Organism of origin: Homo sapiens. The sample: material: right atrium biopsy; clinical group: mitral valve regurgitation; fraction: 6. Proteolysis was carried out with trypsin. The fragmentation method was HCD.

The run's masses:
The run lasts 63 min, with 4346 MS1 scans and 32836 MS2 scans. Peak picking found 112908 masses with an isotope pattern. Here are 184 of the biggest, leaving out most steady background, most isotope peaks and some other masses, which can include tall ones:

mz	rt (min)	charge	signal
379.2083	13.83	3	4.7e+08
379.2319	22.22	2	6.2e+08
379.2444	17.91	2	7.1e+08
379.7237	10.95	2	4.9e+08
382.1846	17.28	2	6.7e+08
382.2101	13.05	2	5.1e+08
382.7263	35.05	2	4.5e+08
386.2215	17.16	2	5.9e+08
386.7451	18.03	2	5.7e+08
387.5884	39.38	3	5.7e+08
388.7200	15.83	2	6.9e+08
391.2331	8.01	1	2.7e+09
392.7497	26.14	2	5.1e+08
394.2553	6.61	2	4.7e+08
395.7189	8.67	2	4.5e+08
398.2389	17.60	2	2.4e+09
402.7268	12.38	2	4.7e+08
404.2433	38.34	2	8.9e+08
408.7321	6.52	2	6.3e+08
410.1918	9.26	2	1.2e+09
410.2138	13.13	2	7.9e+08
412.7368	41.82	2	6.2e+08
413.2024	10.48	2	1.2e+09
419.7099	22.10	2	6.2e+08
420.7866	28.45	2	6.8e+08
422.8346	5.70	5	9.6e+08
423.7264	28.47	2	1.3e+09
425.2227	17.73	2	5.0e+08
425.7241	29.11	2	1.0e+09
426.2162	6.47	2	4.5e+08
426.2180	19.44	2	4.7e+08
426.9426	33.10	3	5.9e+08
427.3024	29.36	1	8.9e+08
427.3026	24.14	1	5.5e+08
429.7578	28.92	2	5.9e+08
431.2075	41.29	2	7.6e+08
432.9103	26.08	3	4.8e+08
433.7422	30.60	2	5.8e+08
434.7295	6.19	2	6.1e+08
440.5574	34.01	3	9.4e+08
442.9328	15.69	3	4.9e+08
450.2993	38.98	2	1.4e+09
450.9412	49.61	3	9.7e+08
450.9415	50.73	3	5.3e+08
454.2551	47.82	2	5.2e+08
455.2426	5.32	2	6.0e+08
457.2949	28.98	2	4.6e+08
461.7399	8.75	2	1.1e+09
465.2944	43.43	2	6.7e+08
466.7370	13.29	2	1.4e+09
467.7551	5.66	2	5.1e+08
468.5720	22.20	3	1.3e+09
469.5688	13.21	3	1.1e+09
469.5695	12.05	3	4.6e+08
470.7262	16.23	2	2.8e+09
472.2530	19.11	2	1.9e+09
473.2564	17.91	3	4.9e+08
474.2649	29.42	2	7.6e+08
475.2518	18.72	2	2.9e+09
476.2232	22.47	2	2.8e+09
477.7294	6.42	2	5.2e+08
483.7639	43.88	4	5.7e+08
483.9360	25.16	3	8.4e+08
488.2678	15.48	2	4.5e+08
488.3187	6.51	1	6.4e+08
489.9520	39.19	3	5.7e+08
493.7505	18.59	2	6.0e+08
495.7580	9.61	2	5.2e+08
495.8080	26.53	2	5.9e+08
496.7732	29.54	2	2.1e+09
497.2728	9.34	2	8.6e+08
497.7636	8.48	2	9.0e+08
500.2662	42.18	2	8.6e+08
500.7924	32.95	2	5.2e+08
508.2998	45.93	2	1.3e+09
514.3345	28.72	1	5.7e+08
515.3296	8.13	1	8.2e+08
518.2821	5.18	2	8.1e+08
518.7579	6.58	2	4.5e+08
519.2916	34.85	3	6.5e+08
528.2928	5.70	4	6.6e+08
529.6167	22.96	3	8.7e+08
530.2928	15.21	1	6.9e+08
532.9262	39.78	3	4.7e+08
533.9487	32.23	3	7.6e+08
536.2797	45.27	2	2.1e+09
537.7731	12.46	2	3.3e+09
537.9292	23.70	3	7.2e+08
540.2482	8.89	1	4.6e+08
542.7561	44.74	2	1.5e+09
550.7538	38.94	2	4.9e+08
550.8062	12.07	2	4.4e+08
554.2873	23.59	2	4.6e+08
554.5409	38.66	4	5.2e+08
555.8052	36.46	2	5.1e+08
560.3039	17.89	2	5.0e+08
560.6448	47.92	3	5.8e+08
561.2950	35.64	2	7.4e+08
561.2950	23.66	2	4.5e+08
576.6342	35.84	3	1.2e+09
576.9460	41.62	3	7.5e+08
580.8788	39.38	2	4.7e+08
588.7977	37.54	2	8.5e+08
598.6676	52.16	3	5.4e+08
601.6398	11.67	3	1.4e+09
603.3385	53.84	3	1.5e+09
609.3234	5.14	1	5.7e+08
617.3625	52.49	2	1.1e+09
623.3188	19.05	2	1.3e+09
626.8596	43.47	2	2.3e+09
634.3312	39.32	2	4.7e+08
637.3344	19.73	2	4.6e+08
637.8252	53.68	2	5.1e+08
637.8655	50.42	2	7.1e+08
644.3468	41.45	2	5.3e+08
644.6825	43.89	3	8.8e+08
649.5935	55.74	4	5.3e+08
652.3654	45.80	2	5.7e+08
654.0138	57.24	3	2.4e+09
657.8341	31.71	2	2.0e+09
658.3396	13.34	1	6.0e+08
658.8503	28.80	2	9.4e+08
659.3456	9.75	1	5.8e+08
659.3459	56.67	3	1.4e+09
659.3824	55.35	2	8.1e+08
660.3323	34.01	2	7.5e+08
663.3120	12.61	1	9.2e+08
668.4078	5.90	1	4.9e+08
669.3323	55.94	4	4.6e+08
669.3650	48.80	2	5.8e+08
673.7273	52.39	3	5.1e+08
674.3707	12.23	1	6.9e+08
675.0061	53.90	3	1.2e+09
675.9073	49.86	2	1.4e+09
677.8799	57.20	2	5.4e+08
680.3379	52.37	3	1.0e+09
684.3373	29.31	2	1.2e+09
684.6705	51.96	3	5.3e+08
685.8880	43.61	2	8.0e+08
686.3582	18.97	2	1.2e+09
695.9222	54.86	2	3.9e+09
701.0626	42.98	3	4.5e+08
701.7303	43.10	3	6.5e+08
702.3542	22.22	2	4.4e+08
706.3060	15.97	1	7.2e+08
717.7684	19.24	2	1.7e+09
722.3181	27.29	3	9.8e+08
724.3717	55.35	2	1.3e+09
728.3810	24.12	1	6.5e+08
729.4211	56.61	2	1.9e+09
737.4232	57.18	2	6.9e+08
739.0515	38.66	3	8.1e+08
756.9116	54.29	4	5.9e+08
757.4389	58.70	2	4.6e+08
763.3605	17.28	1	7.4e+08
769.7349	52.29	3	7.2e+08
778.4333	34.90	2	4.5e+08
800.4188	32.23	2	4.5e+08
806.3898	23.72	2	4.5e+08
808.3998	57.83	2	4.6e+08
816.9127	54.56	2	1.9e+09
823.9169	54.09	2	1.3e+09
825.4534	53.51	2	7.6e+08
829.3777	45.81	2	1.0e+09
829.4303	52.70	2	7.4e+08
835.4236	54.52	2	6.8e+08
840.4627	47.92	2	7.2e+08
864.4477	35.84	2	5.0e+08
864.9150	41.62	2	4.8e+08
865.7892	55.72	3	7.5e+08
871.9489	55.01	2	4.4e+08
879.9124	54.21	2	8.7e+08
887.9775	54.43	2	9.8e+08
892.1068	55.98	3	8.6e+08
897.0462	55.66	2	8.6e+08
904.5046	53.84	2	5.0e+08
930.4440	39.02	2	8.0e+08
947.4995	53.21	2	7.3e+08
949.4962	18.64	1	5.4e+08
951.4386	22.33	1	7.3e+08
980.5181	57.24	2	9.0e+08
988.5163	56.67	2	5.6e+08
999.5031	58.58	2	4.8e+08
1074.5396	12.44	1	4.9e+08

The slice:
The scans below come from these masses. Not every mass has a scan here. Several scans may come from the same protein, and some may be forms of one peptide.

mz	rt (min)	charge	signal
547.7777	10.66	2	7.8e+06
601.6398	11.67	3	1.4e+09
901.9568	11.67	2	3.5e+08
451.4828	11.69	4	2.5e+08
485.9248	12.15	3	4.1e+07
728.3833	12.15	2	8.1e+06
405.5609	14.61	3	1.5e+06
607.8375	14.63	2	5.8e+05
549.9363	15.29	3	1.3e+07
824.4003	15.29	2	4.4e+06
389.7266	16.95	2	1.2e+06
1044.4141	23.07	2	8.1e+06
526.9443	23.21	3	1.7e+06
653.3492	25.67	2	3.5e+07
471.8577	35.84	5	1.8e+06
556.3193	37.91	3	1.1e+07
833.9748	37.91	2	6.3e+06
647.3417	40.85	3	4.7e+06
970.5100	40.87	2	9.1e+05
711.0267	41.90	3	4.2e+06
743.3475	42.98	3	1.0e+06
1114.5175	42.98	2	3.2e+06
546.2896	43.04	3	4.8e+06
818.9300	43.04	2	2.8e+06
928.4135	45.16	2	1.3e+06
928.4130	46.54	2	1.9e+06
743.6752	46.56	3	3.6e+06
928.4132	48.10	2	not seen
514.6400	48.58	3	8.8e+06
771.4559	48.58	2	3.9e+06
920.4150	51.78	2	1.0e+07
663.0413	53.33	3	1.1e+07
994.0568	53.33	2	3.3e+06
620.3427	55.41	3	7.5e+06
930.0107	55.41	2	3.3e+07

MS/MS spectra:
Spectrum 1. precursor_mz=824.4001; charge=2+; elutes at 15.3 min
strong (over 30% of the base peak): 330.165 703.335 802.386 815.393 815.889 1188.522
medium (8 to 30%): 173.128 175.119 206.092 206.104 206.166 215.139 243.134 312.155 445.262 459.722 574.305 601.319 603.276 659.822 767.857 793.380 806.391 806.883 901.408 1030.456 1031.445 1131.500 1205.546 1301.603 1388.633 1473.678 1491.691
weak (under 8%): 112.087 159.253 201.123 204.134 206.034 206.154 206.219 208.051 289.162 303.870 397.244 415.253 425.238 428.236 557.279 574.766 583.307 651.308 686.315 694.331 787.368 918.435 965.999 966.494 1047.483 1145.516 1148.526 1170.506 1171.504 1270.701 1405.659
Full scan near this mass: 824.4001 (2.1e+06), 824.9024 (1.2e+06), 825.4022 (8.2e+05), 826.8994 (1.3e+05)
Peak identities:
- y(1)+, 175.12
- y(3)+, 445.26
- y(4)+, 574.31
- y(7)+, 918.44
- y(7)++, 459.72
- y(8)+, 1047.48
- y(9)+, 1148.53
- y(9)++, 574.77
- y(10)+, 1205.55
- y(10)++, 603.28
- y(11)++, 659.82
- y(12)+, 1405.66
- y(13)++, 767.86
- b(2)+, 243.13
- b(3)+, 330.17
- b(6)+, 601.32
- b(13)+, 1473.68
- y(3)-NH3+, 428.24
- y(4)-NH3+, 557.28
- y(5)-NH3+, 686.32
- y(6)-NH3+, 787.37
- y(7)-NH3+, 901.41
- y(8)-NH3+, 1030.46
- y(9)-NH3+, 1131.50
- y(10)-NH3+, 1188.52
- y(11)-NH3+, 1301.60
- y(11)-NH3++, 651.31
- y(12)-NH3+, 1388.63
- y(12)-H2O++, 694.33
- b(3)-H2O+, 312.16
- b(4)-H2O+, 425.24
- b(6)-H2O+, 583.31
- a(2)+, 215.14
- precursor-H2O++, 815.39
- precursor-NH3++, 815.89
- int(SI-CO), 173.13
- int(SI), 201.12
- immonium R-NH3, 112.09
Match: LQ[Deamidated]SIGTENTEENRR (prob. 99%)
From: Fructose-bisphosphate aldolase A (ALDOA, P04075)

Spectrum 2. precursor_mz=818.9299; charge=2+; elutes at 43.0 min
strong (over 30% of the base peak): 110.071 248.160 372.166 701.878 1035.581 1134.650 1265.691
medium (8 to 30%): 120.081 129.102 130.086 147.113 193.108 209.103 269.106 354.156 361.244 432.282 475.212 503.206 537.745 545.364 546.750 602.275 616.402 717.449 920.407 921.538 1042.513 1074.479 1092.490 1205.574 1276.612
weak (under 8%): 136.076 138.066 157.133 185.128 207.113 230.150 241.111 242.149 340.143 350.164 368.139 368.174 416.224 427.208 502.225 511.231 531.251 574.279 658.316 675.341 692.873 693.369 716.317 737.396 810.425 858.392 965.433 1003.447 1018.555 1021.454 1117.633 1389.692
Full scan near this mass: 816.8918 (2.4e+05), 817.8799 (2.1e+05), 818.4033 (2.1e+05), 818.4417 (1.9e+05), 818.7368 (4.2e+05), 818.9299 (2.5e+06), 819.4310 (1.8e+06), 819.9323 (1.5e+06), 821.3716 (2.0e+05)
Peak identities:
- y(1)+, 147.11
- y(2)+, 248.16
- y(3)+, 361.24
- y(4)+, 432.28
- y(5)+, 545.36
- y(6)+, 616.40
- y(7)+, 717.45
- y(9)+, 921.54
- y(10)+, 1035.58
- y(11)+, 1134.65
- y(12)+, 1265.69
- y(13)++, 701.88
- y(14)++, 737.40
- b(3)+, 372.17
- b(4)+, 503.21
- b(5)+, 602.28
- b(6)+, 716.32
- b(8)+, 920.41
- b(9)+, 1021.45
- b(9)++, 511.23
- b(10)+, 1092.49
- b(10)++, 546.75
- b(11)+, 1205.57
- b(12)+, 1276.61
- b(13)+, 1389.69
- y(1)-H2O+, 129.10
- y(1)-NH3+, 130.09
- y(2)-H2O+, 230.15
- y(10)-NH3+, 1018.56
- y(11)-NH3+, 1117.63
- y(13)-H2O++, 692.87
- y(13)-NH3++, 693.37
- b(3)-H2O+, 354.16
- b(9)-H2O+, 1003.45
- b(9)-H2O++, 502.23
- b(10)-H2O+, 1074.48
- b(10)-H2O++, 537.75
- a(2)+, 207.11
- a(4)+, 475.21
- a(5)+, 574.28
- int(AL-CO), 157.13
- int(AL), 185.13
- int(AH), 209.10
- int(HM-CO), 241.11
- int(HM), 269.11
- int(AHM), 340.14
- int(HMV), 368.17
- immonium H, 110.07
- immonium F, 120.08
- immonium Y, 136.08
Match: YAHMVNGFTALALTK (prob. 99%)
From: Adenylosuccinate synthetase isozyme 1 (ADSS1, Q8N142)

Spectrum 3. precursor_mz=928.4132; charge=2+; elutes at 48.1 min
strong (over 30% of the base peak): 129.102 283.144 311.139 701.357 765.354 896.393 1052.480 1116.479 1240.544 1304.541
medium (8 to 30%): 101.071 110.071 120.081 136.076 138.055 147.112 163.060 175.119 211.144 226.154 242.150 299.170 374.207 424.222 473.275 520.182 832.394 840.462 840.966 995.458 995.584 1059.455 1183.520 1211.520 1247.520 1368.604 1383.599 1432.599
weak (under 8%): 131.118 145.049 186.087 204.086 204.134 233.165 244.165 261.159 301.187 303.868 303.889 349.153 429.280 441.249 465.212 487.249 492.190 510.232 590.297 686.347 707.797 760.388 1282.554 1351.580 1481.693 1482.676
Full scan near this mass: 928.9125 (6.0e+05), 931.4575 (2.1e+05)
Peak identities:
- y(1)+, 175.12
- y(4)+, 510.23
- y(7)+, 765.35
- y(8)+, 896.39
- y(9)+, 1059.46
- y(10)+, 1116.48
- y(11)+, 1247.52
- y(12)+, 1304.54
- y(13)+, 1432.60
- b(2)+, 311.14
- b(3)+, 424.22
- y(7)-CH4SO+, 701.36
- y(8)-CH4SO+, 832.39
- y(9)-CH4SO+, 995.46
- y(10)-CH4SO+, 1052.48
- y(11)-CH4SO+, 1183.52
- y(12)-CH4SO+, 1240.54
- y(13)-CH4SO+, 1368.60
- y(13)-H2O++, 707.80
- y(14)-CH4SO+, 1481.69
- a(2)+, 283.14
- int(QG), 186.09
- int(FL-CO), 233.17
- int(LQ), 242.15
- int(FL), 261.16
- int(LQG), 299.17
- immonium Q, 101.07
- immonium F, 120.08
- immonium Y, 136.08
Match: YFLQGMGYMPSASM[Oxidation]TR (prob. 99%)
From: Isoform 3 of Protein NDRG4 (NDRG4, Q9ULP0-3) (or a close relative)

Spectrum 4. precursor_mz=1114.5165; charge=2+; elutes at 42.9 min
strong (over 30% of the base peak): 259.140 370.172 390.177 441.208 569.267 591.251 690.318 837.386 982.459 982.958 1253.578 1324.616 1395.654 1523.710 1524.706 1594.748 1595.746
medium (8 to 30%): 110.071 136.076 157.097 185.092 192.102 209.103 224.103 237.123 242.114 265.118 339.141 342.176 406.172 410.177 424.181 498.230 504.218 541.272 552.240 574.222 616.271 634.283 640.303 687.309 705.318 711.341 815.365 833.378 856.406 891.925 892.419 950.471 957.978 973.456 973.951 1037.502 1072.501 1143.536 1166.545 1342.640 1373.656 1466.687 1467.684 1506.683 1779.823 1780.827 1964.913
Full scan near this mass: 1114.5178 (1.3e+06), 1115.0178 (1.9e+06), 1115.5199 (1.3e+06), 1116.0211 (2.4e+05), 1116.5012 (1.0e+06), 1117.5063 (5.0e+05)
Peak identities:
- y(3)+, 390.18
- y(4)+, 504.22
- y(5)+, 591.25
- y(6)+, 690.32
- y(7)+, 837.39
- y(8)+, 950.47
- y(9)+, 1037.50
- y(10)+, 1166.55
- y(11)+, 1253.58
- y(12)+, 1324.62
- y(13)+, 1395.65
- y(14)+, 1466.69
- y(15)+, 1523.71
- y(16)+, 1594.75
- y(18)+, 1779.82
- y(20)++, 982.46
- b(2)+, 265.12
- b(6)+, 634.28
- b(7)+, 705.32
- b(9)+, 833.38
- y(5)-NH3+, 574.22
- y(15)-NH3+, 1506.68
- y(20)-H2O++, 973.46
- y(20)-NH3++, 973.95
- b(6)-H2O+, 616.27
- b(7)-H2O+, 687.31
- b(9)-H2O+, 815.37
- a(2)+, 237.12
- int(PS-CO), 157.10
- int(PS), 185.09
- int(HA), 209.10
- int(PSG-H2O), 224.10
- int(PSG), 242.11
- int(SNH), 339.14
- int(PSGQ), 370.17
- int(SNHA), 410.18
- int(PSGQA), 441.21
- int(PSGQAG), 498.23
- immonium H, 110.07
- immonium Y, 136.08
- y(20)++ isotope, 982.96
- y(14)+ isotope, 1467.68
- y(15)+ isotope, 1524.71
- y(16)+ isotope, 1595.75
- y(18)+ isotope, 1780.83
Match: YTPSGQAGAAASESLFVSNHAY (prob. 99%)
From: Fructose-bisphosphate aldolase A (ALDOA, P04075)

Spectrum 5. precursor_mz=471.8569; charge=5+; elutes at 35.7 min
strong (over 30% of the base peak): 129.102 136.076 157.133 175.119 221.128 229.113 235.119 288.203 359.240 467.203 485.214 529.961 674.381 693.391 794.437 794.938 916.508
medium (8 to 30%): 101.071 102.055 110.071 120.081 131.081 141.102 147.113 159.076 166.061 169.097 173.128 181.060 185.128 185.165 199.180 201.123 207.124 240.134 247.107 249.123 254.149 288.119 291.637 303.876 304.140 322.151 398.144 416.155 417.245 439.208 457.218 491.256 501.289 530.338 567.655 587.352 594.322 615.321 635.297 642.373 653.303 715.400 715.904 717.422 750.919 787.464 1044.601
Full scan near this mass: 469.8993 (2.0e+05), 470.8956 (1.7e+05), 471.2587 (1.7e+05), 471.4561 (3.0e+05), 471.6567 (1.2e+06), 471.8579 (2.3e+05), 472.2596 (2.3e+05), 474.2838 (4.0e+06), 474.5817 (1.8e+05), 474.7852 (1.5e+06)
Peak identities:
- y(1)+, 175.12
- y(2)+, 288.20
- y(3)+, 359.24
- y(5)+, 587.35
- y(6)+, 674.38
- y(7)+, 787.46
- y(8)+, 916.51
- y(9)+, 1044.60
- y(12)++, 715.40
- y(13)++, 750.92
- y(14)++, 794.44
- y(14)+++, 529.96
- y(15)+++, 567.66
- b(2)+, 235.12
- b(3)+, 322.15
- b(4)+, 485.21
- b(5)++, 291.64
- b(6)+, 653.30
- y(11)-NH3++, 642.37
- b(3)-H2O+, 304.14
- b(4)-H2O+, 467.20
- b(6)-H2O+, 635.30
- a(2)+, 207.12
- a(4)+, 457.22
- int(SA-CO), 131.08
- int(PA-CO), 141.10
- int(AL-CO), 157.13
- int(SA), 159.08
- int(PA), 169.10
- int(LS-CO), 173.13
- int(AL), 185.13
- int(LS), 201.12
- int(SAE), 288.12
- immonium Q, 101.07
- immonium E, 102.06
- immonium H, 110.07
- immonium Y, 136.08
- y(12)++ isotope, 715.90
- y(14)++ isotope, 794.94
Match: PHSYPALSAEQKKELSDIALR as its M+2 isotope (prob. 99%)
From: Fructose-bisphosphate aldolase C (ALDOC, P09972)

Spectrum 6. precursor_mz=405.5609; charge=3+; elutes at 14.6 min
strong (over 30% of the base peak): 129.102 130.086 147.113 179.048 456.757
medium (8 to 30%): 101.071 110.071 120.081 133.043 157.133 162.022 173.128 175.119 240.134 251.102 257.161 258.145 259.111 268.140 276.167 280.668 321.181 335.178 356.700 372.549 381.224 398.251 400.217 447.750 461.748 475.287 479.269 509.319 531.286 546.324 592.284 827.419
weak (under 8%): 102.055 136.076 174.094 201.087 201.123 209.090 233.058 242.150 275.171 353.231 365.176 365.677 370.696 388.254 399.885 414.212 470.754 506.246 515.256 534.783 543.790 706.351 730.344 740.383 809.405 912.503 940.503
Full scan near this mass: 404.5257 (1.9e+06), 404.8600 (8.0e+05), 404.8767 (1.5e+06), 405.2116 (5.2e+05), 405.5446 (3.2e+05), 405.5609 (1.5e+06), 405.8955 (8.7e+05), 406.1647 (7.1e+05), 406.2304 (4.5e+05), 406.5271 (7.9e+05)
Peak identities:
- y(1)+, 147.11
- y(2)+, 275.17
- y(3)+, 388.25
- y(4)+, 475.29
- y(5)+, 546.32
- y(6)+, 706.35
- b(2)+, 268.14
- b(3)+, 381.22
- b(4)+, 509.32
- b(5)++, 335.18
- b(6)+, 740.38
- b(6)++, 370.70
- b(7)+, 827.42
- b(7)++, 414.21
- b(8)+, 940.50
- b(8)++, 470.75
- b(9)++, 534.78
- y(1)-H2O+, 129.10
- y(1)-NH3+, 130.09
- y(2)-H2O+, 257.16
- y(2)-NH3+, 258.15
- b(7)-H2O+, 809.41
- b(8)-H2O++, 461.75
- a(3)+, 353.23
- a(8)+, 912.50
- precursor-NH3+++, 399.89
- int(ASLQ), 400.22
- immonium Q, 101.07
- immonium C(cam), 133.04
Match: [Gln->pyro-Glu]-QRLKC[Carbamidomethyl]ASLQK (prob. 99%)
From: Albumin (ALB, P02768)

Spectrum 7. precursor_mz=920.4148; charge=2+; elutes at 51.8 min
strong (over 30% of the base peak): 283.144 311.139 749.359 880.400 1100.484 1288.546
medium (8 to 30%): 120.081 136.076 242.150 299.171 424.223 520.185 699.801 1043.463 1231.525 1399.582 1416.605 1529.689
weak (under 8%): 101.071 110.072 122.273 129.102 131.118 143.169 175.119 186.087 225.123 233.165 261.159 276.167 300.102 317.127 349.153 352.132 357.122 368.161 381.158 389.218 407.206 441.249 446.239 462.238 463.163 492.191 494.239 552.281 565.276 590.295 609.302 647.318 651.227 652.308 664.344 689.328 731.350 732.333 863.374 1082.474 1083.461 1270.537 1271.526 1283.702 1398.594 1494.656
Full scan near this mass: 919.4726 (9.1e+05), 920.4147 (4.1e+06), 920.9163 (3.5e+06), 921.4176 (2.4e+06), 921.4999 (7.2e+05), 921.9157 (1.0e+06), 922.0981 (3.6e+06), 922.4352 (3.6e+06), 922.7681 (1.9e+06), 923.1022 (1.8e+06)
Compared with scan 3, the neutral mass is about 16.00 Da lighter. Recurring here: that scan's b(2)+, b(3)+ and y(1)+. Moved by the same mass: that scan's y(4)+ to 494.24, y(7)+ to 749.36, y(8)+ to 880.40, y(9)+ to 1043.46, y(10)+ to 1100.48.
Peak identities:
- y(1)+, 175.12
- y(2)+, 276.17
- y(3)+, 407.21
- y(4)+, 494.24
- y(5)+, 565.28
- y(6)+, 652.31
- y(7)+, 749.36
- y(8)+, 880.40
- y(9)+, 1043.46
- y(10)+, 1100.48
- y(11)+, 1231.53
- y(12)+, 1288.55
- y(13)+, 1416.61
- y(14)+, 1529.69
- b(2)+, 311.14
- b(3)+, 424.22
- b(4)+, 552.28
- b(5)+, 609.30
- y(7)-H2O+, 731.35
- y(7)-NH3+, 732.33
- y(8)-NH3+, 863.37
- y(10)-H2O+, 1082.47
- y(10)-NH3+, 1083.46
- y(12)-H2O+, 1270.54
- y(12)-NH3+, 1271.53
- y(13)-H2O+, 1398.59
- y(13)-NH3+, 1399.58
- y(13)-H2O++, 699.80
- a(2)+, 283.14
- int(QG), 186.09
- int(FL-CO), 233.17
- int(LQ), 242.15
- int(FL), 261.16
- int(LQG), 299.17
- int(QGM), 317.13
- int(MGY), 352.13
- int(FLQ), 389.22
- int(FLQG), 446.24
- immonium Q, 101.07
- immonium F, 120.08
- immonium Y, 136.08
Match: YFLQGMGYMPSASMTR (prob. 99%)
From: Isoform 3 of Protein NDRG4 (NDRG4, Q9ULP0-3) (or a close relative)

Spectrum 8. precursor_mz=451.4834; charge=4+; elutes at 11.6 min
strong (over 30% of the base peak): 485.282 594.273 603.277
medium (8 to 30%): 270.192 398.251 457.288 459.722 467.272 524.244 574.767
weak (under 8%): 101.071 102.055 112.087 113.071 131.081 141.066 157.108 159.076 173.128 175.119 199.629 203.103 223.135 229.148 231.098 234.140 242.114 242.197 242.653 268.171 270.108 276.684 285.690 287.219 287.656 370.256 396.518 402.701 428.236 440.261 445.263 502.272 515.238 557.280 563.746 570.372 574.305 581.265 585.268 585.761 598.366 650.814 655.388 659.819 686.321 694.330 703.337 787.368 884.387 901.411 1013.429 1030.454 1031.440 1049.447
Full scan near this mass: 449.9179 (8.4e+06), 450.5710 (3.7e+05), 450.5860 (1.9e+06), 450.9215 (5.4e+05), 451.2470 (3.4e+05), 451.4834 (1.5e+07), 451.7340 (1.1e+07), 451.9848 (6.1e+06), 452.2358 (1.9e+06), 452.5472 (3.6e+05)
Compared with scan 1, the neutral mass is about 155.12 Da heavier. The peaks in common include that scan's y(1)+, y(3)+, y(4)+, y(7)++, y(9)++, y(10)++ and y(11)++. Moved by the same mass: scan 1's b(2)+ to 398.25 (b(3)+ here), b(3)+ to 485.28 (b(4)+ here).
Peak identities:
- y(1)+, 175.12
- y(3)+, 445.26
- y(3)++, 223.14
- y(4)+, 574.31
- y(4)++, 287.66
- y(6)++, 402.70
- y(7)++, 459.72
- y(8)++, 524.24
- y(9)++, 574.77
- y(10)++, 603.28
- y(11)++, 659.82
- b(2)+, 270.19
- b(3)+, 398.25
- b(3)++, 199.63
- b(4)+, 485.28
- b(5)+, 598.37
- b(6)+, 655.39
- y(1)-H2O+, 157.11
- y(3)-NH3+, 428.24
- y(4)-NH3+, 557.28
- y(5)-NH3+, 686.32
- y(6)-NH3+, 787.37
- y(7)-NH3+, 901.41
- y(8)-NH3+, 1030.45
- y(8)-H2O++, 515.24
- y(10)-H2O++, 594.27
- y(11)-H2O++, 650.81
- y(12)-H2O++, 694.33
- b(4)-H2O+, 467.27
- b(4)-H2O++, 234.14
- a(2)+, 242.20
- a(3)+, 370.26
- a(4)+, 457.29
- a(5)+, 570.37
- int(GT-CO), 131.08
- int(GT-H2O), 141.07
- int(GT), 159.08
- int(TE-CO), 203.10
- int(TE), 231.10
- immonium Q, 101.07
- immonium E, 102.06
- immonium R-NH3, 112.09
Match: RLQSIGTENTEENRR (prob. 99%)
From: Fructose-bisphosphate aldolase A (ALDOA, P04075)

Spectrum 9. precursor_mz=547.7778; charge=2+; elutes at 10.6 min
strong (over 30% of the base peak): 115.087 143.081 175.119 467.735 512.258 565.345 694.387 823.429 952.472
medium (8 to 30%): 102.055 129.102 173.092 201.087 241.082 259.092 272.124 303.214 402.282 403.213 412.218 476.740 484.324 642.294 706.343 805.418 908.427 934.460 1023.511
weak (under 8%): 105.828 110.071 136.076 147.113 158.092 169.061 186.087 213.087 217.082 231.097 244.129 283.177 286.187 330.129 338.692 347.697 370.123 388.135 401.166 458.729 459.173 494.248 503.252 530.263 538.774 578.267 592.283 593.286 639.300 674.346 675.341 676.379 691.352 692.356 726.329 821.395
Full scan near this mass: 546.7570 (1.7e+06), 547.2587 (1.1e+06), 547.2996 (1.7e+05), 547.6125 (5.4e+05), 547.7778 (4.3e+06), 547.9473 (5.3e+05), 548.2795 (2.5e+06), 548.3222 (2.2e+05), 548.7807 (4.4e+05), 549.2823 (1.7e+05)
Peak identities:
- y(1)+, 175.12
- y(2)+, 303.21
- y(3)+, 402.28
- y(4)+, 565.35
- y(4)++, 283.18
- y(5)+, 694.39
- y(5)++, 347.70
- y(6)+, 823.43
- y(6)++, 412.22
- y(7)+, 952.47
- y(7)++, 476.74
- y(8)+, 1023.51
- y(8)++, 512.26
- b(2)+, 143.08
- b(3)+, 272.12
- b(4)+, 401.17
- y(1)-NH3+, 158.09
- y(2)-NH3+, 286.19
- y(5)-H2O+, 676.38
- y(5)-H2O++, 338.69
- y(6)-H2O+, 805.42
- y(6)-H2O++, 403.21
- y(7)-H2O+, 934.46
- y(7)-H2O++, 467.74
- y(8)-H2O++, 503.25
- a(2)+, 115.09
- a(3)+, 244.13
- precursor-H2O++, 538.77
- int(AQ[Deamidated]-CO), 173.09
- int(AQ[Deamidated]), 201.09
- int(Q[Deamidated]E-CO), 231.10
- int(Q[Deamidated]E-H2O), 241.08
- int(Q[Deamidated]E), 259.09
- int(AQ[Deamidated]E), 330.13
- int(Q[Deamidated]EE-H2O), 370.12
- int(Q[Deamidated]EE), 388.14
- int(AQ[Deamidated]EE), 459.17
- immonium E, 102.06
- immonium Y, 136.08
Match: AAQ[Deamidated]EEYVKR (prob. 99%)
From: Fructose-bisphosphate aldolase A (ALDOA, P04075)

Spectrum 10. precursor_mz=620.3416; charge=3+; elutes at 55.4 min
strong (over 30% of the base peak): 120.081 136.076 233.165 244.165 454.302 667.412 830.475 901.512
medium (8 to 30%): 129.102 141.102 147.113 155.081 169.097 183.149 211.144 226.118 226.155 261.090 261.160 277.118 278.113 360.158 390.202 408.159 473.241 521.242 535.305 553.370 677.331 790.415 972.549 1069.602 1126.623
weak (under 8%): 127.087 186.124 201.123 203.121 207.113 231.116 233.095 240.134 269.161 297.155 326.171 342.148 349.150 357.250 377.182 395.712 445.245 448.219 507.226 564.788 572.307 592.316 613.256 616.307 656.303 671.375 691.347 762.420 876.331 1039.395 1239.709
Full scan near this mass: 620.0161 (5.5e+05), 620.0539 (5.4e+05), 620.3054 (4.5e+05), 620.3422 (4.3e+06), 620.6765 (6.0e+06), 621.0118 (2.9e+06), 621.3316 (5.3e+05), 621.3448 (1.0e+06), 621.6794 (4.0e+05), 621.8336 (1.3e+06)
Peak identities:
- y(1)+, 147.11
- y(2)+, 244.17
- y(3)+, 357.25
- y(4)+, 454.30
- y(5)+, 553.37
- y(6)+, 667.41
- y(7)+, 830.48
- y(8)+, 901.51
- y(9)+, 972.55
- y(10)+, 1069.60
- y(10)++, 535.31
- y(11)+, 1126.62
- y(12)+, 1239.71
- b(2)+, 261.16
- b(3)+, 390.20
- b(4)+, 521.24
- b(7)+, 790.42
- y(1)-H2O+, 129.10
- y(2)-H2O+, 226.16
- a(2)+, 233.17
- a(7)+, 762.42
- int(GP-CO), 127.09
- int(PA-CO), 141.10
- int(GP), 155.08
- int(PA), 169.10
- int(PL-CO), 183.15
- int(MV-CO), 203.12
- int(PL), 211.14
- int(GPA), 226.12
- int(MV), 231.12
- int(EM-CO), 233.10
- int(PAA), 240.13
- int(EM), 261.09
- int(FE), 277.12
- int(YN), 278.11
- int(GPAA), 297.16
- int(EMV-H2O), 342.15
- int(AYN), 349.15
- int(EMV), 360.16
- int(YNV), 377.18
- int(FEM), 408.16
- int(AYNV), 448.22
- int(EMVL), 473.24
- int(FEMV), 507.23
- int(PAAYNV), 616.31
- immonium F, 120.08
- immonium Y, 136.08
Match: LFEMVLGPAAYNVPLPK (prob. 99%)
From: MICOS complex subunit MIC60 (IMMT, Q16891)

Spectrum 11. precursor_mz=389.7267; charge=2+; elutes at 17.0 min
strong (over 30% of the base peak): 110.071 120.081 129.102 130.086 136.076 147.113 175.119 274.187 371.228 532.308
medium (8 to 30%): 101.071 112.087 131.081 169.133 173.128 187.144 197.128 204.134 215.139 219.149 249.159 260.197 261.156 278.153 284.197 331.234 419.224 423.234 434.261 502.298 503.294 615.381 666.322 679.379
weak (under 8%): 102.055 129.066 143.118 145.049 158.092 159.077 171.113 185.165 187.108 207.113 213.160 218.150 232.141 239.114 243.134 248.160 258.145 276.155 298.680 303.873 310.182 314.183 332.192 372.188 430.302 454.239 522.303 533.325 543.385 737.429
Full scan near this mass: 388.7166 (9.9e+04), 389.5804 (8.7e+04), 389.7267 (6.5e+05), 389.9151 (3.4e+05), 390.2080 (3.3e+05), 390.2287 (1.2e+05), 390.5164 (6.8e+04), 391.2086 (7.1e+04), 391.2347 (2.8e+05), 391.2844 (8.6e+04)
Peak identities:
- y(1)+, 147.11
- y(2)+, 204.13
- y(3)+, 332.19
- y(4)+, 419.22
- y(5)+, 532.31
- y(6)+, 679.38
- y(1)-H2O+, 129.10
- y(1)-NH3+, 130.09
- y(2)-NH3+, 187.11
- y(3)-H2O+, 314.18
- y(5)-NH3++, 258.15
- a(2)+, 219.15
- immonium Q, 101.07
- immonium F, 120.08
Match: VFLSQGK (prob. 99%)
From: ABC-type organic anion transporter ABCA8 (ABCA8, O94911)

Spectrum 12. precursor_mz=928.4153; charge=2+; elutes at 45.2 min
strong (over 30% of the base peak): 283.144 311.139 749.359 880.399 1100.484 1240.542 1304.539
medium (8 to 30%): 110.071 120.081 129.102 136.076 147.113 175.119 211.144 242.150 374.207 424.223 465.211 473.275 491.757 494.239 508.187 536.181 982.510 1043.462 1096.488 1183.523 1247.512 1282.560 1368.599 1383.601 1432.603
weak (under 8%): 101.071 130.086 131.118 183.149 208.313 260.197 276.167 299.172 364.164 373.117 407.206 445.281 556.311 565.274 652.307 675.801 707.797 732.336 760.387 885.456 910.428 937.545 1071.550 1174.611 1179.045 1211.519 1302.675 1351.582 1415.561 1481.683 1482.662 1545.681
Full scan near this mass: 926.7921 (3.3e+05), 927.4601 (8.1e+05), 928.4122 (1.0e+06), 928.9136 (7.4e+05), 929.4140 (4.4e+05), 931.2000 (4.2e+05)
Same precursor as scan 3, but 3 min earlier. A modification may sit on another residue here, which would move the fragments between the two sites. The peaks in common include scan 3's b(2)+, b(3)+, y(1)+, y(11)+, y(12)+ and y(13)+.
Peak identities:
- y(1)+, 175.12
- y(2)+, 276.17
- y(3)+, 407.21
- y(4)+, 494.24
- y(5)+, 565.27
- y(6)+, 652.31
- y(7)+, 749.36
- y(8)+, 880.40
- y(9)+, 1043.46
- y(10)+, 1100.48
- y(11)+, 1247.51
- y(12)+, 1304.54
- y(13)+, 1432.60
- y(14)+, 1545.68
- b(2)+, 311.14
- b(3)+, 424.22
- y(7)-NH3+, 732.34
- y(11)-CH4SO+, 1183.52
- y(12)-CH4SO+, 1240.54
- y(13)-CH4SO+, 1368.60
- y(13)-NH3+, 1415.56
- y(13)-H2O++, 707.80
- y(14)-CH4SO+, 1481.68
- a(2)+, 283.14
- int(LQ), 242.15
- int(LQG), 299.17
- immonium Q, 101.07
- immonium F, 120.08
- immonium Y, 136.08
Match: YFLQGM[Oxidation]GYMPSASMTR (prob. 99%)
From: Isoform 3 of Protein NDRG4 (NDRG4, Q9ULP0-3) (or a close relative)

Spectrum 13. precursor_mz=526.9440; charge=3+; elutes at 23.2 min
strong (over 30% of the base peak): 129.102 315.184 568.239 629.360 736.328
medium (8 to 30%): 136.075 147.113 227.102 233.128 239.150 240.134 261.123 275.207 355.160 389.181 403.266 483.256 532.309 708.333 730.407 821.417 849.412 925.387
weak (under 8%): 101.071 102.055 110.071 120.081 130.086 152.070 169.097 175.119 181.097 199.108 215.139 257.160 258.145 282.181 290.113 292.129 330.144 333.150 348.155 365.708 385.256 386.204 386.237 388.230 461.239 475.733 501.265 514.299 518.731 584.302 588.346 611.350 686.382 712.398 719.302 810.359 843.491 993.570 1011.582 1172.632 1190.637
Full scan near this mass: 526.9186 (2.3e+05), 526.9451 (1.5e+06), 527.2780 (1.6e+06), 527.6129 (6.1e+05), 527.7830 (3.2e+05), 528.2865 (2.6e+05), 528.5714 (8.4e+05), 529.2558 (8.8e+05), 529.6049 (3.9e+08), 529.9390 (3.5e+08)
Peak identities: no assignments
Match: no peptide assigned

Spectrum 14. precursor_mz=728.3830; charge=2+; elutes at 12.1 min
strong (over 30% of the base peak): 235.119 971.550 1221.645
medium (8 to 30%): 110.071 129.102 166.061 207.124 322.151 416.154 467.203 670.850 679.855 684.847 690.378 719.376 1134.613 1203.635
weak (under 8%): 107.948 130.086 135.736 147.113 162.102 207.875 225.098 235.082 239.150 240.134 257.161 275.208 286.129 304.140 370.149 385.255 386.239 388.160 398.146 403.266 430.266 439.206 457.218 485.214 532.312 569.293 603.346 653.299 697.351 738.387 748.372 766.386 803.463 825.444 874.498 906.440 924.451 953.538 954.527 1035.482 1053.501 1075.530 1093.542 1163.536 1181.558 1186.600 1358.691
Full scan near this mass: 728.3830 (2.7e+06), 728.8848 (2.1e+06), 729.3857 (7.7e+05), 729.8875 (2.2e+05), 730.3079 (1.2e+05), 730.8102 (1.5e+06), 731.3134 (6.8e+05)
Peak identities:
- y(1)+, 147.11
- y(2)+, 275.21
- y(3)+, 403.27
- y(4)+, 532.31
- y(5)+, 603.35
- y(6)+, 690.38
- y(7)+, 803.46
- y(8)+, 874.50
- y(9)+, 971.55
- y(10)+, 1134.61
- y(11)+, 1221.65
- y(12)++, 679.86
- b(2)+, 235.12
- b(3)+, 322.15
- b(4)+, 485.21
- b(6)+, 653.30
- b(7)+, 766.39
- b(9)+, 924.45
- b(10)+, 1053.50
- b(11)+, 1181.56
- y(1)-H2O+, 129.10
- y(1)-NH3+, 130.09
- y(3)-H2O+, 385.26
- y(3)-NH3+, 386.24
- y(9)-H2O+, 953.54
- y(9)-NH3+, 954.53
- y(11)-H2O+, 1203.64
- y(12)-H2O++, 670.85
- b(3)-H2O+, 304.14
- b(4)-H2O+, 467.20
- b(7)-H2O+, 748.37
- b(9)-H2O+, 906.44
- b(10)-H2O+, 1035.48
- a(2)+, 207.12
- a(4)+, 457.22
- a(7)+, 738.39
- precursor-H2O++, 719.38
- int(HS), 225.10
- int(QK), 257.16
- int(HSY-H2O), 370.15
- int(HSY), 388.16
- int(PALSAE), 569.29
- immonium H, 110.07
Match: PHSYPALSAEQKK (prob. 99%)
From: Fructose-bisphosphate aldolase C (ALDOC, P09972)

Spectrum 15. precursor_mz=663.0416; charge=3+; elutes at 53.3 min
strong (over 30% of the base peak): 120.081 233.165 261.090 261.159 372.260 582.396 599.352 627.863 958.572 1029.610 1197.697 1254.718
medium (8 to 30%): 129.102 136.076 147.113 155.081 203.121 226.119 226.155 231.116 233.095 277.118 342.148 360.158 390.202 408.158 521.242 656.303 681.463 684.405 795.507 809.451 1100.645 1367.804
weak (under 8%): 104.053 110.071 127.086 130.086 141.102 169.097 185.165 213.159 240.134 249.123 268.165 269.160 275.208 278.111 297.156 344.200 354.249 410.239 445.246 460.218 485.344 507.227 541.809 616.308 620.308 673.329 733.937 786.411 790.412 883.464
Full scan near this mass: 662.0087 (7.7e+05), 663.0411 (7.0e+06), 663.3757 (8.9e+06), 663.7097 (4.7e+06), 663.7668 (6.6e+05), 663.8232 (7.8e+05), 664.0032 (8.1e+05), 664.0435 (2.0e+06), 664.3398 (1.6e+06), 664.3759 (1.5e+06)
Against scan 10, the neutral mass is about 128.10 Da heavier. The peaks in common include scan 10's b(2)+, b(3)+, b(4)+, b(7)+ and y(1)+. Moved by the same mass: that scan's y(2)+ to 372.26 (y(3)+ here), y(3)+ to 485.34 (y(4)+ here), y(4)+ to 582.40 (y(5)+ here), y(5)+ to 681.46 (y(6)+ here), y(6)+ to 795.51 (y(7)+ here).
Peak identities:
- y(1)+, 147.11
- y(2)+, 275.21
- y(3)+, 372.26
- y(4)+, 485.34
- y(5)+, 582.40
- y(6)+, 681.46
- y(7)+, 795.51
- y(8)+, 958.57
- y(9)+, 1029.61
- y(10)+, 1100.65
- y(11)+, 1197.70
- y(11)++, 599.35
- y(12)+, 1254.72
- y(12)++, 627.86
- y(13)+, 1367.80
- y(13)++, 684.41
- y(14)++, 733.94
- b(2)+, 261.16
- b(3)+, 390.20
- b(4)+, 521.24
- b(5)+, 620.31
- b(7)+, 790.41
- y(1)-H2O+, 129.10
- y(1)-NH3+, 130.09
- y(3)-H2O+, 354.25
- a(2)+, 233.17
- int(GP-CO), 127.09
- int(PA-CO), 141.10
- int(GP), 155.08
- int(PA), 169.10
- int(VL-CO), 185.17
- int(MV-CO), 203.12
- int(VL), 213.16
- int(GPA), 226.12
- int(PK), 226.16
- int(MV), 231.12
- int(EM-CO), 233.10
- int(PAA), 240.13
- int(FE-CO), 249.12
- int(EM), 261.09
- int(LGP), 268.17
- int(FE), 277.12
- int(YN), 278.11
- int(GPAA), 297.16
- int(EMV-H2O), 342.15
- int(MVL), 344.20
- int(EMV), 360.16
- int(FEM), 408.16
- int(FEMV), 507.23
- int(PAAYNV), 616.31
- immonium M, 104.05
- immonium F, 120.08
- immonium Y, 136.08
Match: LFEMVLGPAAYNVPLPKK (prob. 99%)
From: MICOS complex subunit MIC60 (IMMT, Q16891)

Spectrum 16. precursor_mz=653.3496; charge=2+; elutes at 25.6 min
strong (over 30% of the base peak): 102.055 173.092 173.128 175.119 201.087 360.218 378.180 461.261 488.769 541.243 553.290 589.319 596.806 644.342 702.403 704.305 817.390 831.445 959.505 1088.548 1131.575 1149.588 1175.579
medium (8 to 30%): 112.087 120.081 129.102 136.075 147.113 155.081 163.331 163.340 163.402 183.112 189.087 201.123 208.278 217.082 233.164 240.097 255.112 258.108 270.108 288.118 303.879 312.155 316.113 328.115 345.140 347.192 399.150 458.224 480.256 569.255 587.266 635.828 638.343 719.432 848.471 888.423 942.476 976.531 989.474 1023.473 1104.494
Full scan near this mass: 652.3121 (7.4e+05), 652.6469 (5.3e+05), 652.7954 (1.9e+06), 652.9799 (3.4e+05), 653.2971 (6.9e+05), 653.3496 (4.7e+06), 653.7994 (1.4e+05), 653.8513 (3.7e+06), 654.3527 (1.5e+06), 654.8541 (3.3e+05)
Peak identities:
- y(1)+, 175.12
- y(5)+, 719.43
- y(5)++, 360.22
- y(6)+, 848.47
- y(7)+, 976.53
- y(7)++, 488.77
- y(8)++, 553.29
- y(9)++, 596.81
- b(2)+, 201.12
- b(4)+, 458.22
- b(5)+, 587.27
- b(9)+, 1131.58
- y(3)-NH3+, 461.26
- y(4)-NH3+, 589.32
- y(5)-NH3+, 702.40
- y(6)-NH3+, 831.45
- y(7)-NH3+, 959.51
- y(7)-NH3++, 480.26
- y(8)-NH3+, 1088.55
- y(9)-NH3+, 1175.58
- b(2)-H2O+, 183.11
- b(3)-H2O+, 312.16
- b(5)-H2O+, 569.26
- a(2)+, 173.13
- precursor-H2O++, 644.34
- int(SE-CO), 189.09
- int(SE), 217.08
- int(EQ-H2O), 240.10
- int(EQ), 258.11
- int(SEQ), 345.14
- immonium E, 102.06
- immonium R-NH3, 112.09
- immonium F, 120.08
Match: LSEQELQFRR (prob. 99%)
From: MICOS complex subunit MIC60 (IMMT, Q16891)
Looks chimeric with: AEDTALYYC[Carbamidomethyl]AK, charge 2, m/z 652.79; its peaks: y(1)+ 147.11, b(2)+ 201.09, b(3)+ 316.11, y(3)+ 378.18, y(4)+ 541.24, y(5)+ 704.31, y(6)+ 817.39, y(7)+ 888.42, y(8)+ 989.47, y(9)+ 1104.49

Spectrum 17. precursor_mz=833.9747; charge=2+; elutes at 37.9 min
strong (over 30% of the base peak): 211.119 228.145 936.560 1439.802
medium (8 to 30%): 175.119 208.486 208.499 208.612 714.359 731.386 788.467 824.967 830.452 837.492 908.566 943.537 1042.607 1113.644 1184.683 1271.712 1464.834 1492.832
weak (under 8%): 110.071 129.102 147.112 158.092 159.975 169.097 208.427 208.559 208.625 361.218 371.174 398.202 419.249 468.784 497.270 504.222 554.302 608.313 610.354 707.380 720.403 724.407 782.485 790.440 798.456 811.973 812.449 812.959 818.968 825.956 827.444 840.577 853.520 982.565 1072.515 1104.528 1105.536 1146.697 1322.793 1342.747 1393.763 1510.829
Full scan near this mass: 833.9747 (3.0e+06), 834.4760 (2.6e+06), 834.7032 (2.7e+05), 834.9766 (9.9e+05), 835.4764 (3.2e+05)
Peak identities:
- y(1)+, 175.12
- y(3)+, 361.22
- y(6)+, 731.39
- y(7)+, 830.45
- y(8)+, 943.54
- y(9)+, 1042.61
- y(10)+, 1113.64
- y(11)+, 1184.68
- y(12)+, 1271.71
- y(13)+, 1342.75
- y(14)+, 1439.80
- y(14)++, 720.40
- y(15)++, 798.46
- b(2)+, 228.15
- b(6)+, 554.30
- b(8)+, 724.41
- b(9)+, 837.49
- b(9)++, 419.25
- b(10)+, 936.56
- b(10)++, 468.78
- b(12)+, 1146.70
- b(14)+, 1393.76
- b(15)+, 1492.83
- y(1)-NH3+, 158.09
- y(4)-NH3+, 504.22
- y(6)-NH3+, 714.36
- y(7)-H2O+, 812.45
- b(2)-NH3+, 211.12
- b(7)-NH3+, 608.31
- b(8)-NH3+, 707.38
- a(10)+, 908.57
- a(15)+, 1464.83
- precursor-H2O++, 824.97
- int(PA), 169.10
- int(PLC[Carbamidomethyl]), 371.17
- int(PASAA), 398.20
- int(PASAAV), 497.27
Match: ARPASAAVLVPLC[Carbamidomethyl]SVR (prob. 99%)
From: Mitochondrial coenzyme A diphosphatase NUDT8 (NUDT8, Q8WV74)

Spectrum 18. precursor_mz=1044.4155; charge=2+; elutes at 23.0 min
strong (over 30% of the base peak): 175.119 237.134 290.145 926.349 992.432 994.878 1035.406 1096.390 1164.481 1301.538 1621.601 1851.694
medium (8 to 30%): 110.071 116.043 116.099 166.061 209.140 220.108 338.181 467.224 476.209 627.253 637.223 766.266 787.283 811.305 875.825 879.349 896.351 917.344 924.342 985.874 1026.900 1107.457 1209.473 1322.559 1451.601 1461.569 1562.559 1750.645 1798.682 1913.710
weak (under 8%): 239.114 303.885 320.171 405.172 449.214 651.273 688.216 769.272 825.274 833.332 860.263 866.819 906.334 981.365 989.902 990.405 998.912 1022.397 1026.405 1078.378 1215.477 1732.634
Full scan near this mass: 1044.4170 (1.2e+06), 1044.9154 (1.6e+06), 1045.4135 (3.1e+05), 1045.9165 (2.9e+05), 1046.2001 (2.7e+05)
Peak identities: no assignments
Match: none found

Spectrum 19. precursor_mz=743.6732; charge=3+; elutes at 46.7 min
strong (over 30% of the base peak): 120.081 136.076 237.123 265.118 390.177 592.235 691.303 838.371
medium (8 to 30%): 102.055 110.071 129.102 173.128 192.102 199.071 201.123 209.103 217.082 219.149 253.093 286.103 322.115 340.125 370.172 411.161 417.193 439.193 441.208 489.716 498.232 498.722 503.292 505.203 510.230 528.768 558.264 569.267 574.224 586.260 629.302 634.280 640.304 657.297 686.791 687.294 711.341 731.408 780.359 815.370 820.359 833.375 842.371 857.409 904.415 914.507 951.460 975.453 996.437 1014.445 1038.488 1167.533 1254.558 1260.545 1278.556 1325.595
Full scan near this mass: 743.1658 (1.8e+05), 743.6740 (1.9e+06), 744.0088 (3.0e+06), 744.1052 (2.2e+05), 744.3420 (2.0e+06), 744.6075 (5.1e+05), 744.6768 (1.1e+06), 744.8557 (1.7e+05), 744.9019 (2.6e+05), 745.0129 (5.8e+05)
Against scan 4, the neutral mass is about 0.98 Da heavier. Shared peaks include scan 4's b(2)+, b(6)+, b(9)+ and y(3)+. Moved by the same mass: that scan's y(4)+ to 505.20, y(5)+ to 592.24, y(6)+ to 691.30, y(7)+ to 838.37, y(8)+ to 951.46.
Peak identities:
- y(3)+, 390.18
- y(4)+, 505.20
- y(5)+, 592.24
- y(6)+, 691.30
- y(7)+, 838.37
- y(8)+, 951.46
- y(9)+, 1038.49
- y(10)+, 1167.53
- y(11)+, 1254.56
- y(12)+, 1325.60
- b(2)+, 265.12
- b(6)+, 634.28
- b(9)+, 833.38
- b(10)+, 904.42
- b(11)+, 975.45
- b(14)+, 1278.56
- y(5)-H2O+, 574.22
- y(7)-H2O+, 820.36
- b(9)-H2O+, 815.37
- b(14)-H2O+, 1260.55
- a(2)+, 237.12
- int(SL-CO), 173.13
- int(SE-H2O), 199.07
- int(SL), 201.12
- int(HA), 209.10
- int(SE), 217.08
- int(N[Deamidated]H), 253.09
- int(SN[Deamidated]H-H2O), 322.12
- int(SN[Deamidated]H), 340.13
- int(PSGQ), 370.17
- int(SN[Deamidated]HA), 411.16
- int(VSN[Deamidated]H), 439.19
- int(PSGQA), 441.21
- int(PSGQAG), 498.23
- immonium E, 102.06
- immonium H, 110.07
- immonium F, 120.08
- immonium Y, 136.08
Match: YTPSGQAGAAASESLFVSN[Deamidated]HAY (prob. 99%)
From: Fructose-bisphosphate aldolase A (ALDOA, P04075)

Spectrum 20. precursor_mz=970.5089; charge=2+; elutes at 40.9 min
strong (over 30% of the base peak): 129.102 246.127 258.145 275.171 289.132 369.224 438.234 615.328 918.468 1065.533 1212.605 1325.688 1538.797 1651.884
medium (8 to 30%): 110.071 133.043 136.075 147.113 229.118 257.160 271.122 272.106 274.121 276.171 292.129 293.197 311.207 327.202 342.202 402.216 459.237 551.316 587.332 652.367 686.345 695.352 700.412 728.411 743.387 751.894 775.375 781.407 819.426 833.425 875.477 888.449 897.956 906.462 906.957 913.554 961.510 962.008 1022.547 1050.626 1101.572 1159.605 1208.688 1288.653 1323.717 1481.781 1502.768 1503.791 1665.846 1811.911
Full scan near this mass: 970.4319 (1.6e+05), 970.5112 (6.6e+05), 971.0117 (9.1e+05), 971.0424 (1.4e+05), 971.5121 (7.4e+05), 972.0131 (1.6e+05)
Peak identities:
- y(1)+, 147.11
- y(2)+, 275.17
- y(3)+, 438.23
- y(4)+, 551.32
- y(5)+, 652.37
- y(6)+, 781.41
- y(7)+, 918.47
- y(8)+, 1065.53
- y(9)+, 1212.61
- y(10)+, 1325.69
- y(12)+, 1481.78
- y(13)+, 1538.80
- y(14)+, 1651.88
- y(15)+, 1811.91
- y(15)++, 906.46
- b(2)+, 289.13
- b(3)+, 402.22
- b(4)+, 459.24
- b(6)+, 615.33
- b(7)+, 728.41
- b(8)+, 875.48
- b(9)+, 1022.55
- b(10)+, 1159.61
- b(11)+, 1288.65
- b(12)++, 695.35
- b(13)+, 1502.77
- b(13)++, 751.89
- b(14)+, 1665.85
- b(14)++, 833.43
- y(1)-H2O+, 129.10
- y(2)-H2O+, 257.16
- y(2)-NH3+, 258.15
- b(2)-H2O+, 271.12
- b(2)-NH3+, 272.11
- b(12)-H2O++, 686.35
- b(13)-NH3++, 743.39
- b(15)-H2O++, 888.45
- a(6)+, 587.33
- a(7)+, 700.41
- precursor-H2O++, 961.51
- int(C[Carbamidomethyl]I-CO), 246.13
- int(C[Carbamidomethyl]I), 274.12
- int(YQ), 292.13
- int(IGGV), 327.20
- immonium H, 110.07
- immonium C(cam), 133.04
- immonium Y, 136.08
- y(15)++ isotope, 906.96
Match: KC[Carbamidomethyl]IGGVIFFHETLYQK (prob. 99%)
From: Fructose-bisphosphate aldolase C (ALDOC, P09972)

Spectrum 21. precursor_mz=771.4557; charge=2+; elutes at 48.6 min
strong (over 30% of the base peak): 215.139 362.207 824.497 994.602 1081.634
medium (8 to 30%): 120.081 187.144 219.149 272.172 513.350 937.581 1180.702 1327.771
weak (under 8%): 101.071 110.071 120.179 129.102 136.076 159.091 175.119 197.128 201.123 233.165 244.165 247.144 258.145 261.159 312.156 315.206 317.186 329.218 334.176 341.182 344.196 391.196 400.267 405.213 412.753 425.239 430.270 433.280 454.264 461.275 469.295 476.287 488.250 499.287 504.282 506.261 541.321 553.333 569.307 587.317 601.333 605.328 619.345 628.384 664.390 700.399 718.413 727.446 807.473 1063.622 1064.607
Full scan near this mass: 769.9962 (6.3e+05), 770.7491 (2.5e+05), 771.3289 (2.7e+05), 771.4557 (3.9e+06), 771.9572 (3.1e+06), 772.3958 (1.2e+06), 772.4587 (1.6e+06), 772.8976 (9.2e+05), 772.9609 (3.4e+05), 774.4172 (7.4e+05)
Peak identities:
- y(1)+, 175.12
- y(2)+, 272.17
- y(3)+, 400.27
- y(4)+, 513.35
- y(6)+, 727.45
- y(7)+, 824.50
- y(7)++, 412.75
- y(8)+, 937.58
- y(8)++, 469.30
- y(9)+, 994.60
- y(10)+, 1081.63
- y(10)++, 541.32
- y(11)+, 1180.70
- y(12)+, 1327.77
- y(12)++, 664.39
- b(2)+, 215.14
- b(3)+, 362.21
- b(4)+, 461.28
- b(6)+, 605.33
- b(7)+, 718.41
- y(7)-NH3+, 807.47
- y(10)-H2O+, 1063.62
- y(10)-NH3+, 1064.61
- b(2)-H2O+, 197.13
- b(3)-H2O+, 344.20
- b(6)-H2O+, 587.32
- b(7)-H2O+, 700.40
- a(2)+, 187.14
- a(4)+, 433.28
- int(FV-CO), 219.15
- int(LF-CO), 233.17
- int(FV), 247.14
- int(SGL), 258.15
- int(LF), 261.16
- int(PVD), 312.16
- int(FVS), 334.18
- int(FVSG), 391.20
- int(LPVD), 425.24
- int(DIKP), 454.26
- int(PVDIK), 553.33
- immonium F, 120.08
Match: TLFVSGLPVDIKPR (prob. 99%)
From: RNA-binding protein with multiple splicing 2 (RBPMS2, Q6ZRY4)

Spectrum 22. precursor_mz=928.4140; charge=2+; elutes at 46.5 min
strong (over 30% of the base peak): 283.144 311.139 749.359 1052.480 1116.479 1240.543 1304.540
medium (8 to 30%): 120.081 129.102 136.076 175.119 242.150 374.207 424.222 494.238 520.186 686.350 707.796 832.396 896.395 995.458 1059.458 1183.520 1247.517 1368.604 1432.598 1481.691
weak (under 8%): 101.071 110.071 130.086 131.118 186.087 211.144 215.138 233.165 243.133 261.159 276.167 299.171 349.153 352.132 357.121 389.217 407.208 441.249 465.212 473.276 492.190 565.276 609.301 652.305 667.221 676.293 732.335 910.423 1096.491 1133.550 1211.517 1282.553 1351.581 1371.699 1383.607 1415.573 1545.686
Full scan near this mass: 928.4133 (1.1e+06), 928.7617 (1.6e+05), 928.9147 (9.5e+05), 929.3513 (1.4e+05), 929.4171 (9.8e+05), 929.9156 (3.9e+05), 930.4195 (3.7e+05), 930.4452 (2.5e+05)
The same precursor as scan 3, but 2 min earlier. A modification may sit on another residue here, which would move the fragments between the two sites. The peaks in common include that scan's b(3)+, y(1)+, y(8)+, y(9)+, y(10)+, y(11)+, y(12)+ and y(13)+.
Peak identities:
- y(1)+, 175.12
- y(2)+, 276.17
- y(3)+, 407.21
- y(4)+, 494.24
- y(5)+, 565.28
- y(6)+, 652.31
- y(7)+, 749.36
- y(8)+, 896.40
- y(9)+, 1059.46
- y(10)+, 1116.48
- y(11)+, 1247.52
- y(12)+, 1304.54
- y(13)+, 1432.60
- y(14)+, 1545.69
- b(2)+, 311.14
- b(3)+, 424.22
- b(5)+, 609.30
- y(7)-NH3+, 732.34
- y(8)-CH4SO+, 832.40
- y(9)-CH4SO+, 995.46
- y(10)-CH4SO+, 1052.48
- y(11)-CH4SO+, 1183.52
- y(12)-CH4SO+, 1240.54
- y(13)-CH4SO+, 1368.60
- y(13)-NH3+, 1415.57
- y(13)-H2O++, 707.80
- y(14)-CH4SO+, 1481.69
- a(2)+, 283.14
- int(QG), 186.09
- int(FL-CO), 233.17
- int(LQ), 242.15
- int(FL), 261.16
- int(LQG), 299.17
- int(MGY), 352.13
- int(FLQ), 389.22
- immonium Q, 101.07
- immonium F, 120.08
- immonium Y, 136.08
Match: YFLQGMGYM[Oxidation]PSASMTR (prob. 99%)
From: Isoform 3 of Protein NDRG4 (NDRG4, Q9ULP0-3) (or a close relative)

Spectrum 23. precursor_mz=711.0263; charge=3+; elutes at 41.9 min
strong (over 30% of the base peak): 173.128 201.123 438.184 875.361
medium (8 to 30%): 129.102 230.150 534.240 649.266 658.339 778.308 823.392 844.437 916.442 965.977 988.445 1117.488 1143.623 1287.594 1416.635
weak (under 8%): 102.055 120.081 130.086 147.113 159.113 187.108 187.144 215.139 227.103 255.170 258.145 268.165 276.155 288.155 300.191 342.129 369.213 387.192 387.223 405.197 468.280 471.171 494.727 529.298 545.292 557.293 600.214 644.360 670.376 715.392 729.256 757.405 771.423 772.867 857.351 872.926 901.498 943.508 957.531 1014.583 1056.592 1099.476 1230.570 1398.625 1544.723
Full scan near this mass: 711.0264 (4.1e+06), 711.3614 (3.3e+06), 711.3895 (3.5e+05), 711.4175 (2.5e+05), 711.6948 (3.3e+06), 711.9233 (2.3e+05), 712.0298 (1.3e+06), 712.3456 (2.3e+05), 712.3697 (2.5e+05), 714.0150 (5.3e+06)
Peak identities:
- y(1)+, 147.11
- y(2)+, 276.16
- y(3)+, 405.20
- y(4)+, 534.24
- y(5)+, 649.27
- y(6)+, 778.31
- y(7)+, 875.36
- y(7)++, 438.18
- y(8)+, 988.45
- y(8)++, 494.73
- y(9)+, 1117.49
- y(10)+, 1230.57
- y(11)+, 1287.59
- y(12)+, 1416.64
- y(13)+, 1544.72
- y(13)++, 772.87
- y(14)++, 823.39
- y(15)++, 872.93
- y(16)++, 916.44
- y(17)++, 965.98
- b(2)+, 201.12
- b(3)+, 300.19
- b(4)+, 387.22
- b(9)+, 901.50
- b(10)+, 1014.58
- b(11)+, 1143.62
- y(1)-H2O+, 129.10
- y(1)-NH3+, 130.09
- y(2)-H2O+, 258.15
- y(7)-H2O+, 857.35
- y(9)-H2O+, 1099.48
- y(12)-H2O+, 1398.63
- b(4)-H2O+, 369.21
- b(5)-H2O+, 468.28
- a(2)+, 173.13
- int(VS-CO), 159.11
- int(VS), 187.11
- int(PE), 227.10
- int(TK), 230.15
- int(SVT), 288.16
- int(PED), 342.13
- int(PEDE), 471.17
- int(PEDEE), 600.21
- int(PEDEEE), 729.26
- immonium E, 102.06
Match: SLVSVTKEGLELPEDEEEK (prob. 99%)
From: Heat shock protein HSP 90-beta (HSP90AB1, P08238) (or a close relative)

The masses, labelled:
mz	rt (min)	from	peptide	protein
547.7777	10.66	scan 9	AAQ[Deamidated]EEYVKR	ALDOA
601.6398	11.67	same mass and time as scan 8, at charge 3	RLQSIGTENTEENRR	ALDOA
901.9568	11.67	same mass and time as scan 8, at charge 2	RLQSIGTENTEENRR	ALDOA
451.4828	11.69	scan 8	RLQSIGTENTEENRR	ALDOA
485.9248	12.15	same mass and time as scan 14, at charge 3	PHSYPALSAEQKK	ALDOC
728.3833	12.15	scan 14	PHSYPALSAEQKK	ALDOC
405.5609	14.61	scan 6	[Gln->pyro-Glu]-QRLKC[Carbamidomethyl]ASLQK	ALB
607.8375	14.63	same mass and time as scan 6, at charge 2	[Gln->pyro-Glu]-QRLKC[Carbamidomethyl]ASLQK	ALB
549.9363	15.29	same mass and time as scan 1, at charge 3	LQ[Deamidated]SIGTENTEENRR	ALDOA
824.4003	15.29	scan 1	LQ[Deamidated]SIGTENTEENRR	ALDOA
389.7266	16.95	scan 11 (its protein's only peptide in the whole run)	VFLSQGK	ABCA8 (rests on one peptide)
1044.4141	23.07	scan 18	not assigned	-
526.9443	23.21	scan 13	not assigned	-
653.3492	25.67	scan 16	LSEQELQFRR	IMMT
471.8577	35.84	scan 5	PHSYPALSAEQKKELSDIALR as its M+2 isotope	ALDOC
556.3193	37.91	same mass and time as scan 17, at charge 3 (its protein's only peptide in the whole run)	ARPASAAVLVPLC[Carbamidomethyl]SVR	NUDT8 (rests on one peptide)
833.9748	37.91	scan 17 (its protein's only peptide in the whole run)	ARPASAAVLVPLC[Carbamidomethyl]SVR	NUDT8 (rests on one peptide)
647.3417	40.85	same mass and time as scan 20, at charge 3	KC[Carbamidomethyl]IGGVIFFHETLYQK	ALDOC
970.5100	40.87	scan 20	KC[Carbamidomethyl]IGGVIFFHETLYQK	ALDOC
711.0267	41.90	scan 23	SLVSVTKEGLELPEDEEEK	HSP90AB1 (or a close relative)
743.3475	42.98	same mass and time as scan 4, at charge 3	YTPSGQAGAAASESLFVSNHAY	ALDOA
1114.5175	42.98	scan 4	YTPSGQAGAAASESLFVSNHAY	ALDOA
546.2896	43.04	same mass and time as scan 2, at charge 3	YAHMVNGFTALALTK	ADSS1
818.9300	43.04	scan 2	YAHMVNGFTALALTK	ADSS1
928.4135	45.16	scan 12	YFLQGM[Oxidation]GYMPSASMTR	NDRG4 (or a close relative)
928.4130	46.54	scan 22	YFLQGMGYM[Oxidation]PSASMTR	NDRG4 (or a close relative)
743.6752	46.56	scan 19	YTPSGQAGAAASESLFVSN[Deamidated]HAY	ALDOA
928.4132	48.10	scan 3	YFLQGMGYMPSASM[Oxidation]TR	NDRG4 (or a close relative)
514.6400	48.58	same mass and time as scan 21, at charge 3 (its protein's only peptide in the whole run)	TLFVSGLPVDIKPR	RBPMS2 (rests on one peptide)
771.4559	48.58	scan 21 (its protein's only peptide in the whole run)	TLFVSGLPVDIKPR	RBPMS2 (rests on one peptide)
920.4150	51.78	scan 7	YFLQGMGYMPSASMTR	NDRG4 (or a close relative)
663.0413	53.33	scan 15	LFEMVLGPAAYNVPLPKK	IMMT
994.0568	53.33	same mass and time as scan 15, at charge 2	LFEMVLGPAAYNVPLPKK	IMMT
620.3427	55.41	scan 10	LFEMVLGPAAYNVPLPK	IMMT
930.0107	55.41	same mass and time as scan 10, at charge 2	LFEMVLGPAAYNVPLPK	IMMT

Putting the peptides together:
- Scans 1, 4, 8, 9 and 19: 4 peptides of Fructose-bisphosphate aldolase A (ALDOA, P04075). These scans cover residues 43-57, 323-331 and 343-364 of its 364 residues.
- Scans 5, 14 and 20: 3 peptides of Fructose-bisphosphate aldolase C (ALDOC, P09972). These scans cover residues 2-22 and 72-87 of its 364 residues.
- Scans 10, 15 and 16: 3 peptides of MICOS complex subunit MIC60 (IMMT, Q16891). These scans cover residues 85-102 and 517-526 of its 758 residues.